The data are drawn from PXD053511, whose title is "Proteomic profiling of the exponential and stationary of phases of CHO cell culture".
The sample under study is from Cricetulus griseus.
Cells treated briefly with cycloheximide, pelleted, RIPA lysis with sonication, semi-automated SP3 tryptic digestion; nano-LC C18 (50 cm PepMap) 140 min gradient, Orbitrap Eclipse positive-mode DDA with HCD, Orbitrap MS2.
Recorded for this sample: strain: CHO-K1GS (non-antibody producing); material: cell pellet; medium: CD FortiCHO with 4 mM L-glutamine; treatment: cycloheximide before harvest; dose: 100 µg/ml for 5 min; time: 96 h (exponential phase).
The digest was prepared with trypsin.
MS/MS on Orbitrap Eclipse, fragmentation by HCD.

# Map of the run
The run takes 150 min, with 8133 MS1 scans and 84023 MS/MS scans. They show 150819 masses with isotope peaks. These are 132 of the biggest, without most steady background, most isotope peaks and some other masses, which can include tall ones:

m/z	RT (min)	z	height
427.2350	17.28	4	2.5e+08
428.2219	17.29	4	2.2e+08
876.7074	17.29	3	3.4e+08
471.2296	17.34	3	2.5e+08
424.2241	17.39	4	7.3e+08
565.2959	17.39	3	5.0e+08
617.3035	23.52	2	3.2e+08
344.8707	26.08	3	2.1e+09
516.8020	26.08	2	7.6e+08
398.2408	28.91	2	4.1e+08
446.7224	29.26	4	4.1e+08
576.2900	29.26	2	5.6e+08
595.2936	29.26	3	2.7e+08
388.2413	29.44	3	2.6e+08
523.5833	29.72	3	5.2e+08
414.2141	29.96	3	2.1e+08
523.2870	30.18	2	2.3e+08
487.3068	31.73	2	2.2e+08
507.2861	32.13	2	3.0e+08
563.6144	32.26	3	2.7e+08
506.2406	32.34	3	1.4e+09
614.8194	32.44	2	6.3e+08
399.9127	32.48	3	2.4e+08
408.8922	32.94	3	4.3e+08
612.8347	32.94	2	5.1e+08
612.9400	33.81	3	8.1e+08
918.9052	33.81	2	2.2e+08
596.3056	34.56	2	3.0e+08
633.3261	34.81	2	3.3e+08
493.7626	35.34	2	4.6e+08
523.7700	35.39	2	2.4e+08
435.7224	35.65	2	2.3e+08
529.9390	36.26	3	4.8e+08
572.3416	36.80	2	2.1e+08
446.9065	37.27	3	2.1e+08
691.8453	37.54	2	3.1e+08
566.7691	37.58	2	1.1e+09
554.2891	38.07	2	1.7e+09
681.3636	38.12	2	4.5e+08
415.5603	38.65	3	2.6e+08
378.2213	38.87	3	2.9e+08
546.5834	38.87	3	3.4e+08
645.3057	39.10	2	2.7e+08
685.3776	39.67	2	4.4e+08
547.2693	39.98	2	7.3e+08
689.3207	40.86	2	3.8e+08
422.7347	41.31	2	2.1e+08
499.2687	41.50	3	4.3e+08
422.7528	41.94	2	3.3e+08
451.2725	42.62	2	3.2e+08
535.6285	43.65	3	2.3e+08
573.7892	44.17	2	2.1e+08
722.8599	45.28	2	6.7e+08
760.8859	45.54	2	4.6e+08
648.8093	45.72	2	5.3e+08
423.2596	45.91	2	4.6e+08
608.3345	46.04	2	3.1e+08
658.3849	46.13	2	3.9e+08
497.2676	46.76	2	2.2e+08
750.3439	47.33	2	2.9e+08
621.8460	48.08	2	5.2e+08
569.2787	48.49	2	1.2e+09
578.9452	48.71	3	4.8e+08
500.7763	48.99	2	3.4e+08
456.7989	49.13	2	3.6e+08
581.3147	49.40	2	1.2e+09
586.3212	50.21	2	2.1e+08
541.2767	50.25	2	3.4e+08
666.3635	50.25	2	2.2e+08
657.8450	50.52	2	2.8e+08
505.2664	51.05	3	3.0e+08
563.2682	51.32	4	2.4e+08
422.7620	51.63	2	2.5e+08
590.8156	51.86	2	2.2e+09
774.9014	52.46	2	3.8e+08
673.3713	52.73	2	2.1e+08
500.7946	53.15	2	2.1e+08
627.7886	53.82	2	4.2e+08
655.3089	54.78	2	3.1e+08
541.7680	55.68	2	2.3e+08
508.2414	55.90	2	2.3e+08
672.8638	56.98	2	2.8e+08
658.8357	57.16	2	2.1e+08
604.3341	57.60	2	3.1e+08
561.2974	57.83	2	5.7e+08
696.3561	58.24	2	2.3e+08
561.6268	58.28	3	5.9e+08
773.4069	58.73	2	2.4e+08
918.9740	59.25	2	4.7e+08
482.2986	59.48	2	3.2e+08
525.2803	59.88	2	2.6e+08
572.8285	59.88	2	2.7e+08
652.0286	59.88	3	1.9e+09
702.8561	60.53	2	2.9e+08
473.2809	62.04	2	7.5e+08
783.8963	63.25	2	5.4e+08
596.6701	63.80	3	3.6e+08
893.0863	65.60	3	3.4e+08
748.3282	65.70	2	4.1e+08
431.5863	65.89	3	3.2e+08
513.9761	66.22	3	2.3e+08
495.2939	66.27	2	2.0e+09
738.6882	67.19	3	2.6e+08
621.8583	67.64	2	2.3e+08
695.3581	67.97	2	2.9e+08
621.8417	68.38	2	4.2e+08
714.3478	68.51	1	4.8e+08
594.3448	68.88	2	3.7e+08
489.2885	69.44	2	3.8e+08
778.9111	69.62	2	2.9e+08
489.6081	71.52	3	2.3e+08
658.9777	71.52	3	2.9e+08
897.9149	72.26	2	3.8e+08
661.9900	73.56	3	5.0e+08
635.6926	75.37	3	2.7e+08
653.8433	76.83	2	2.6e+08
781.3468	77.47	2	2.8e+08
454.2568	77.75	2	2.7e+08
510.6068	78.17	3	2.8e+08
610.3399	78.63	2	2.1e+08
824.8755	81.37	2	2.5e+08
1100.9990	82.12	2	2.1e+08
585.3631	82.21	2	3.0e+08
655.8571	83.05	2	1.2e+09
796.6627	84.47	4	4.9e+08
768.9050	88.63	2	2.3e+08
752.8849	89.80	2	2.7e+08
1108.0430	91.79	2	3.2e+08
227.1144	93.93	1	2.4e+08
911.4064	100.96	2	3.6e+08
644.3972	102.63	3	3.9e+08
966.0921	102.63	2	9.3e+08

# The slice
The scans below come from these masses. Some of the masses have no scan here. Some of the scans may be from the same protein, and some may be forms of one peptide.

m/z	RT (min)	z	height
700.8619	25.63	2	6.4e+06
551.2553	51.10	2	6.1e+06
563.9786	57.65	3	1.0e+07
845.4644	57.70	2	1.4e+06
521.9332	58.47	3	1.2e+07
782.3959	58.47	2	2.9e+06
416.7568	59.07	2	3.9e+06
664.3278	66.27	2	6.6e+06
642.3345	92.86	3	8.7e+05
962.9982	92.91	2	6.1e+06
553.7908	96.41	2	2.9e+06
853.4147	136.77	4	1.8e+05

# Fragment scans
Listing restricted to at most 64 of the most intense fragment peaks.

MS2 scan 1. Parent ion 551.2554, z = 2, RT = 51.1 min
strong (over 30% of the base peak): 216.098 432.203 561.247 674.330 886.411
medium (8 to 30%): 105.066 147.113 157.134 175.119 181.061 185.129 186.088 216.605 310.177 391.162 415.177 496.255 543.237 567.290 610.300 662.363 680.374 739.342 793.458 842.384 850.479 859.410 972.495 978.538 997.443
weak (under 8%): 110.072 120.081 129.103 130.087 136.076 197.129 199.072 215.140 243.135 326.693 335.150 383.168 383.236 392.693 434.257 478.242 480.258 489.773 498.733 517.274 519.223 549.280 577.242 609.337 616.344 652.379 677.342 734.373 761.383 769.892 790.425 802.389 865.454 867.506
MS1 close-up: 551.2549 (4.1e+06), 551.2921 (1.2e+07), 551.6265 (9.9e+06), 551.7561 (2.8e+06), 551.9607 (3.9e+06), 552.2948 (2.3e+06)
Best hit: SQFENWYK (prob. 0.99)
Assigned peaks: immonium F = 120.081, y1-H2O = 129.103, y1-NH3 = 130.087, immonium Y = 136.076, y1 = 147.113, b2-NH3 = 199.072, b2 = 216.098, y2 = 310.177, int. FEN = 391.162, y3 = 496.255, y7-H2O++ = 498.733, int. QFEN = 519.223, int. FENW = 577.242, y4 = 610.300, y5 = 739.342, y6 = 886.411, y7-NH3 = 997.443
Likely interfering peptide: IATGHSIIGQLEPC(cam)R (3+), giving y1 = 175.119, b2 = 185.129, y2 = 335.150, y3 = 432.203, b5 = 480.258, y4 = 561.247, b6 = 567.290, y5 = 674.330, b7 = 680.374, b8 = 793.458, y6 = 802.389, b9 = 850.479, y7 = 859.410, y8 = 972.495, b10 = 978.538

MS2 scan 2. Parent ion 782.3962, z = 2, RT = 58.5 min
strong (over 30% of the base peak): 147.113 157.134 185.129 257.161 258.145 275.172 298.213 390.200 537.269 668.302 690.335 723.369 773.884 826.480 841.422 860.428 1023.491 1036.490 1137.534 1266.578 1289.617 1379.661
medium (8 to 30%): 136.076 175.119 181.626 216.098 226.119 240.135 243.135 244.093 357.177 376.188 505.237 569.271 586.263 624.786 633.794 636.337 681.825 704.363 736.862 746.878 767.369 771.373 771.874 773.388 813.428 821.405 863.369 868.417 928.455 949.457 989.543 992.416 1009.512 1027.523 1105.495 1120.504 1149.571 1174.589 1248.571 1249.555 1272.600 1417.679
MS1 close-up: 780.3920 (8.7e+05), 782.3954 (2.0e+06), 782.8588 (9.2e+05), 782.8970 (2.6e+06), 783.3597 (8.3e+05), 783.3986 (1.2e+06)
Best hit: ALLENYHSVFDQK (prob. 0.99)
Assigned peaks: immonium Y = 136.076, y1 = 147.113, a2 = 157.134, b2 = 185.129, int. EN-CO = 216.098, int. LE = 243.135, int. EN = 244.093, y2-H2O = 257.161, y2-NH3 = 258.145, y2 = 275.172, b3 = 298.213, int. LEN = 357.177, y3 = 390.200, y4 = 537.269, y9++ = 569.271, y10-H2O++ = 624.786, y10++ = 633.794, y5 = 636.337, y11-NH3++ = 681.825, y11++ = 690.335, b6 = 704.363, y6 = 723.369, y12++ = 746.878, parent-H2O++ = 773.388, parent-NH3++ = 773.884, a7 = 813.428, b7 = 841.422, y7 = 860.428, b8 = 928.455, b9-H2O = 1009.512, y8 = 1023.491, b9 = 1027.523, y9-NH3 = 1120.504, y9 = 1137.534, b10 = 1174.589, y10-H2O = 1248.571, y10-NH3 = 1249.555, y10 = 1266.578, b11-NH3 = 1272.600, b11 = 1289.617, y11 = 1379.661, b12 = 1417.679

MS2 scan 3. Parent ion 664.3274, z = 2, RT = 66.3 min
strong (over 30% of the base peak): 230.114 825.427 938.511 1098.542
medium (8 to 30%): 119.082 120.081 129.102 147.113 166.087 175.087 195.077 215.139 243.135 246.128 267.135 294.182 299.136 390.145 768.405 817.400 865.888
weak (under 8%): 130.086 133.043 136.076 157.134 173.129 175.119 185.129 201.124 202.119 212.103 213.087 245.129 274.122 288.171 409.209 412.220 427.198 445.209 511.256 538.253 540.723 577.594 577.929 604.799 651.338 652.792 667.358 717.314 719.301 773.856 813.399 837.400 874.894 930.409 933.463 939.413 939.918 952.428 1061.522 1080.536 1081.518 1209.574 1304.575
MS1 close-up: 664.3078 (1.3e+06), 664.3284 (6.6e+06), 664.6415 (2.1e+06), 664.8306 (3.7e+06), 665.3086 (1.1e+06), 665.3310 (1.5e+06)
Best hit: TQC(cam)LGTRPFTF (prob. 0.99)
Assigned peaks: immonium F = 120.081, immonium C(cam) = 133.043, y1 = 166.087, a2 = 202.119, b2-H2O = 212.103, b2-NH3 = 213.087, b2 = 230.114, int. PF = 245.129, int. C(cam)L-CO = 246.128, y2 = 267.135, int. C(cam)L = 274.122, b3 = 390.145, y4 = 511.256, y10-H2O++ = 604.799, y5 = 667.358, y6 = 768.405, b7 = 817.400, y7 = 825.427, y8 = 938.511, b9 = 1061.522, y9-H2O = 1080.536, y9-NH3 = 1081.518, y9 = 1098.542, y10-NH3 = 1209.574

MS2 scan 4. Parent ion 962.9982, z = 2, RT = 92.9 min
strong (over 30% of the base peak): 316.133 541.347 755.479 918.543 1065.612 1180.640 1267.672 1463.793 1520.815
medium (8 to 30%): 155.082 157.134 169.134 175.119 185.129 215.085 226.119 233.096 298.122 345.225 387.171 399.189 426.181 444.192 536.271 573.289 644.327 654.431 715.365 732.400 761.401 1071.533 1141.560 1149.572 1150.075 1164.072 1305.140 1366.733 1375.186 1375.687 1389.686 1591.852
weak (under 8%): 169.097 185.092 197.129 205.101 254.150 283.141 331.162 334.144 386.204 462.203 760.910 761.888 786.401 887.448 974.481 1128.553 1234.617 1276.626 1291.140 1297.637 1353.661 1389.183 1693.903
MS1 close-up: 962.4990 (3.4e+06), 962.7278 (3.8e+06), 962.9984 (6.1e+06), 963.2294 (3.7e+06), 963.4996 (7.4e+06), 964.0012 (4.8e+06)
Best hit: MTTAGPVSDFYTLPVGIR (prob. 0.99)
Assigned peaks: int. GP = 155.082, int. PV-CO = 169.134, y1 = 175.119, int. PV = 197.129, a2 = 205.101, b2-H2O = 215.085, int. AGP = 226.119, b2 = 233.096, int. GPV = 254.150, b3-H2O = 316.133, int. TTAG = 331.162, b3 = 334.144, y3 = 345.225, b4-H2O = 387.171, int. PVSD = 399.189, b5-H2O = 444.192, b5 = 462.203, y5 = 541.347, y6 = 654.431, y13++ = 732.400, y7 = 755.479, y14++ = 760.910, y8 = 918.543, y9 = 1065.612, y10 = 1180.640, y11 = 1267.672, y12 = 1366.733, y13 = 1463.793, y14 = 1520.815, y15 = 1591.852

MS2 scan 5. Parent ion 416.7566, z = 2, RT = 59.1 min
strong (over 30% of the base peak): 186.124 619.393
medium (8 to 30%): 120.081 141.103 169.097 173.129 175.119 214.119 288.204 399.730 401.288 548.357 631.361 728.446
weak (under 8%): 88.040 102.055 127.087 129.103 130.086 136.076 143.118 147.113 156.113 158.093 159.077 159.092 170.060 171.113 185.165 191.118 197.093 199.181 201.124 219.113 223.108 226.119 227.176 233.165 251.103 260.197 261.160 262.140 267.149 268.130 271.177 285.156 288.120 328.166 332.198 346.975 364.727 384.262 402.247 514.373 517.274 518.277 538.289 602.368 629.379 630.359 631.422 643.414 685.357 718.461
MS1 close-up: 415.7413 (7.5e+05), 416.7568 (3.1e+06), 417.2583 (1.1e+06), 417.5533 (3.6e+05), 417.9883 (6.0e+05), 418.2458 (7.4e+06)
Best hit: NVAFILR (prob. 0.99)
Assigned peaks: immonium F = 120.081, int. VA-CO = 143.118, y1-NH3 = 158.093, int. VA = 171.113, y1 = 175.119, a2 = 186.124, int. AF-CO = 191.118, b2-NH3 = 197.093, int. IL-CO = 199.181, b2 = 214.119, int. AF = 219.113, int. IL = 227.176, int. FI-CO = 233.165, int. FI = 261.160, b3-H2O = 267.149, b3-NH3 = 268.130, y2-NH3 = 271.177, b3 = 285.156, y2 = 288.204, int. AFI = 332.198, y3-NH3 = 384.262, y3 = 401.288, y4 = 548.357, y5-NH3 = 602.368, y5 = 619.393, y6 = 718.461

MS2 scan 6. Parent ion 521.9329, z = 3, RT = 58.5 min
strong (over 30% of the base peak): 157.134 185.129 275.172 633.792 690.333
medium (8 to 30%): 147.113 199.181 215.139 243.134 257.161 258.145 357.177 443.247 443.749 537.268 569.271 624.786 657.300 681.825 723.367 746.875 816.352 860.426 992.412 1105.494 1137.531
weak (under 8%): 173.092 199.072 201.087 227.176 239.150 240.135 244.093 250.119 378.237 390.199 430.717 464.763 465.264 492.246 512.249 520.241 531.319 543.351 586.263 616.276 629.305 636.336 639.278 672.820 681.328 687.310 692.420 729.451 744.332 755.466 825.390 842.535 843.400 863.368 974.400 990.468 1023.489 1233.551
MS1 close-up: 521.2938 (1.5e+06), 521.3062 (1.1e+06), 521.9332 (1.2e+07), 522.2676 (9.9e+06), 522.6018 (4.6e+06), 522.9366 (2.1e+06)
Same neutral mass as scan 2, in a different charge state and at about the same time. Shared peaks include scan 2's y6, y7, y8, y9, y9++, y10++, y11++ and y12++.
Best hit: ALLENYHSVFDQK (prob. 0.99)
Assigned peaks: y1 = 147.113, a2 = 157.134, b2 = 185.129, int. LL-CO = 199.181, int. LE-CO = 215.139, int. LL = 227.176, int. LE = 243.134, int. EN = 244.093, y2-H2O = 257.161, y2-NH3 = 258.145, y2 = 275.172, int. LEN = 357.177, y3 = 390.199, y7++ = 430.717, y8++ = 512.249, y4-NH3 = 520.241, y4 = 537.268, y9++ = 569.271, y10-H2O++ = 624.786, y10++ = 633.792, y5 = 636.336, y11-H2O++ = 681.328, y11-NH3++ = 681.825, y11++ = 690.333, y6 = 723.367, y12++ = 746.875, y7-NH3 = 843.400, y7 = 860.426, y8 = 1023.489, y9 = 1137.531

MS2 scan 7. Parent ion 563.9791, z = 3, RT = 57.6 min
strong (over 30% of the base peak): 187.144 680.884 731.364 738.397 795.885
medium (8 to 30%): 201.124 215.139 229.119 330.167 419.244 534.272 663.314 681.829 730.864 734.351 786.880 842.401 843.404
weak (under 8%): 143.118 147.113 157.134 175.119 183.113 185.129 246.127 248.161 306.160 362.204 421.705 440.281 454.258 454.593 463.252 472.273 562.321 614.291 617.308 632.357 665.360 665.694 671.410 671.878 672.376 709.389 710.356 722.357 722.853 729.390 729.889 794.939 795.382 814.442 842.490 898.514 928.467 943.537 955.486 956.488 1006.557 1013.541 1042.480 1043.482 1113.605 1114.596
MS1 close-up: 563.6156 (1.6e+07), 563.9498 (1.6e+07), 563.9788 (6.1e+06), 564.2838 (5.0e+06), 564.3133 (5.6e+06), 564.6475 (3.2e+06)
Best hit: TLDPTRPVTFVTNTK (prob. 0.99)
Assigned peaks: y1 = 147.113, int. VT-H2O = 183.113, a2 = 187.144, int. VT = 201.124, b2 = 215.139, int. LD = 229.119, y2 = 248.161, b3 = 330.167, y3 = 362.204, y12+++ = 454.258, y12+++ 13C = 454.593, y4 = 463.252, y5 = 562.321, y11++ = 632.357, y12-H2O++ = 671.878, y12-NH3++ = 672.376, y12++ = 680.884, y6 = 709.389, y13-H2O++ = 729.390, y13-NH3++ = 729.889, y13++ = 738.397, y14++ = 794.939, y9 = 1006.557

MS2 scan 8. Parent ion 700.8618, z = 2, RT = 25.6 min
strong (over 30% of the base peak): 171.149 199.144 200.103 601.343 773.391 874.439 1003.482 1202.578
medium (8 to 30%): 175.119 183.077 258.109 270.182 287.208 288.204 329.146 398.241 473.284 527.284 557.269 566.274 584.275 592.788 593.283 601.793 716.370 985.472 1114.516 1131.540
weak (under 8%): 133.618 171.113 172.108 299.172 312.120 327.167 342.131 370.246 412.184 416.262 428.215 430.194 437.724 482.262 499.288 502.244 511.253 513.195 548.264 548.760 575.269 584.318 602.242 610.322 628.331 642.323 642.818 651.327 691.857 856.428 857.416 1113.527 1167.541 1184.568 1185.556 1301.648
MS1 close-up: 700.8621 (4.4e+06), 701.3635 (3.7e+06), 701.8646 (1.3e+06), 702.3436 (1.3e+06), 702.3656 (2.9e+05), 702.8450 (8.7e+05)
Best hit: VVAQETGDQGQLR (prob. 0.99)
Assigned peaks: int. VA = 171.113, a2 = 171.149, int. AQ-CO = 172.108, y1 = 175.119, b2 = 199.144, int. AQ = 200.103, int. QE = 258.109, b3 = 270.182, y2 = 288.204, int. VAQ = 299.172, int. AQE = 329.146, a4 = 370.246, b4 = 398.241, y3 = 416.262, int. VAQE = 428.215, int. AQET = 430.194, y8++ = 437.724, y4 = 473.284, a5 = 499.288, y9++ = 502.244, b5 = 527.284, y10-H2O++ = 557.269, y10++ = 566.274, y5-NH3 = 584.318, y11-H2O++ = 592.788, y11-NH3++ = 593.283, y5 = 601.343, y11++ = 601.793, b6-H2O = 610.322, b6 = 628.331, y12-H2O++ = 642.323, y12-NH3++ = 642.818, y12++ = 651.327, parent-H2O++ = 691.857, y6 = 716.370, y7 = 773.391, y8-H2O = 856.428, y8-NH3 = 857.416, y8 = 874.439, y9 = 1003.482, b11 = 1113.527, y10-NH3 = 1114.516, y10 = 1131.540, y11-H2O = 1184.568, y11-NH3 = 1185.556, y11 = 1202.578, y12 = 1301.648

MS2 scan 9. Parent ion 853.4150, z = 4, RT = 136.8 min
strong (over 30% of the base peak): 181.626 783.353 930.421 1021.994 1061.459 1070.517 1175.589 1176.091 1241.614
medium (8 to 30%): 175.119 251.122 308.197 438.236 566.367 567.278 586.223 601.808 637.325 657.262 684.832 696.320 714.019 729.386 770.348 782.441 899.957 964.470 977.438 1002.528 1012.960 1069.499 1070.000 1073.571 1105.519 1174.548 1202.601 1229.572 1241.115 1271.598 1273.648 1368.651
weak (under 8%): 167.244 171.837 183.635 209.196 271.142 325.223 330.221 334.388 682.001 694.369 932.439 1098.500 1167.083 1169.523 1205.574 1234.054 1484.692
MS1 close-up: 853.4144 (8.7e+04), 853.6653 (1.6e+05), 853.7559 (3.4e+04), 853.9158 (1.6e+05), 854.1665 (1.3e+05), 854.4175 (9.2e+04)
Best hit: KPVIQSEYGAEAIAGFHEDPPLMFSEEYQK (prob. 0.99)
Assigned peaks: b3-NH3 = 308.197, b3 = 325.223, y3 = 438.236, b5 = 566.367, y4 = 567.278, b11++ = 601.808, b12++ = 637.325, y11++ = 684.832, y5 = 696.320, b20+++ = 714.019, b14++ = 729.386, b7 = 782.441, y6 = 783.353, b17++ = 899.957, y7 = 930.421, y16++ = 977.438, b9 = 1002.528, y17++ = 1012.960, b19++ = 1021.994, y8 = 1061.459, y18++ = 1069.499, y18++ 13C = 1070.000, b20++ = 1070.517, b10 = 1073.571, b22-NH3++ = 1167.083, y9 = 1174.548, b22++ = 1175.589, b22++ 13C = 1176.091, b11 = 1202.601, b23++ = 1241.115, b23++ 13C = 1241.614, y10 = 1271.598, b12 = 1273.648, y11 = 1368.651

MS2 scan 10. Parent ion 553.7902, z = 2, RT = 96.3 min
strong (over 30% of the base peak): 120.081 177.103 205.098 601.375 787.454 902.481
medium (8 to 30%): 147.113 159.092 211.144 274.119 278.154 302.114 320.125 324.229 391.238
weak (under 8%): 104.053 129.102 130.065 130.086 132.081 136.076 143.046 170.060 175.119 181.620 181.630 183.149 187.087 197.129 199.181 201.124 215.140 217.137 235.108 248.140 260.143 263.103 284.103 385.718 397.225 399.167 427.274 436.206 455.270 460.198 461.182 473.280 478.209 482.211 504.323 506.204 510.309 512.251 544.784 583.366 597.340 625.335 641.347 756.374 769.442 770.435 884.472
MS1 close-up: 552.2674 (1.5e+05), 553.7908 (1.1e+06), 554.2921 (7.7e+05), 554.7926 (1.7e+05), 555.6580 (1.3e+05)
Best hit: GFDWPLLMK (prob. 0.99)
Assigned peaks: immonium M = 104.053, immonium F = 120.081, y1-H2O = 129.102, y1-NH3 = 130.086, y1 = 147.113, immonium W = 159.092, a2 = 177.103, int. PL-CO = 183.149, b2-H2O = 187.087, b2 = 205.098, int. PL = 211.144, int. FD-CO = 235.108, y2-H2O = 260.143, int. FD = 263.103, y2 = 278.154, b3-H2O = 302.114, b3 = 320.125, int. PLL = 324.229, y6-NH3++ = 385.718, y3 = 391.238, int. WPL = 397.225, int. DWP = 399.167, int. PLLM = 455.270, a4 = 478.209, y4 = 504.323, b4 = 506.204, int. WPLL = 510.309, int. DWPL = 512.251, parent-H2O++ = 544.784, y5 = 601.375, y6-NH3 = 770.435, y6 = 787.454, y7-H2O = 884.472, y7 = 902.481

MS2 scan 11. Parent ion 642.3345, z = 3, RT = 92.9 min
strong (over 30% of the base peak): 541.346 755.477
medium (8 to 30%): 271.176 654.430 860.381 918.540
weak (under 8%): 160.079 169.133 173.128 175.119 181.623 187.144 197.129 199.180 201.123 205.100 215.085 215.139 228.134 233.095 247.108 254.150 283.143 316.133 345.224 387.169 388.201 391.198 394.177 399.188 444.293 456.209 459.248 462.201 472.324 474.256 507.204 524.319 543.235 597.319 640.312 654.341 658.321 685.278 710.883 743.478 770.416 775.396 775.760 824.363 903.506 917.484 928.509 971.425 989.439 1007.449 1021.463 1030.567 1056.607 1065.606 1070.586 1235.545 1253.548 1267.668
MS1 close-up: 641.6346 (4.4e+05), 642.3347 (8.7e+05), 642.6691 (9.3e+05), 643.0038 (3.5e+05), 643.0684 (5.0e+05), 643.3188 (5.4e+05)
Same neutral mass as scan 4, at another charge and at about the same time. The peaks in common include that scan's y1, y3, y5, y6, y7, y8, y9 and y11.
Best hit: MTTAGPVSDFYTLPVGIR (prob. 0.99)
Assigned peaks: int. PV-CO = 169.133, y1 = 175.119, int. TL-CO = 187.144, int. PV = 197.129, a2 = 205.100, b2-H2O = 215.085, int. TL = 215.139, b2 = 233.095, int. GPV = 254.150, y5++ = 271.176, b3-H2O = 316.133, y3 = 345.224, b4-H2O = 387.169, int. PVSD = 399.188, y4 = 444.293, b5 = 462.201, y5-NH3 = 524.319, y5 = 541.346, b7-H2O = 640.312, y6 = 654.430, b7 = 658.321, y7 = 755.477, b9 = 860.381, y8 = 918.540, b10-H2O = 989.439, b10 = 1007.449, y9 = 1065.606, b12-H2O = 1253.548, y11 = 1267.668

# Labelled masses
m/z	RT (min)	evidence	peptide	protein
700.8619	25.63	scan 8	VVAQETGDQGQLR	Gusb
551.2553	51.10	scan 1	SQFENWYK	Gusb
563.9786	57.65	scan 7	TLDPTRPVTFVTNTK	Gusb
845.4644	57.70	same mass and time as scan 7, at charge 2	TLDPTRPVTFVTNTK	Gusb
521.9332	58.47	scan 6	ALLENYHSVFDQK	Gusb
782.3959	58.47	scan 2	ALLENYHSVFDQK	Gusb
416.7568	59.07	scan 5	NVAFILR	Gusb
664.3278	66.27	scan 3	TQC(cam)LGTRPFTF	Gusb
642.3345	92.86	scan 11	MTTAGPVSDFYTLPVGIR	Gusb
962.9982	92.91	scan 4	MTTAGPVSDFYTLPVGIR	Gusb
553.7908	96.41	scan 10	GFDWPLLMK	Gusb
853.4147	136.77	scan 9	KPVIQSEYGAEAIAGFHEDPPLMFSEEYQK	Gusb

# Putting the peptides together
- Scans 1, 2, 3, 4, 5, 6, 7, 8, 9, 10 and 11: 9 peptides of Beta-glucuronidase (Gusb, A0A9J7G0H5). These scans cover residues 284-296, 322-339, 372-380, 496-510, 547-554, 558-600, 641-647 and 666-676 of its 676 residues.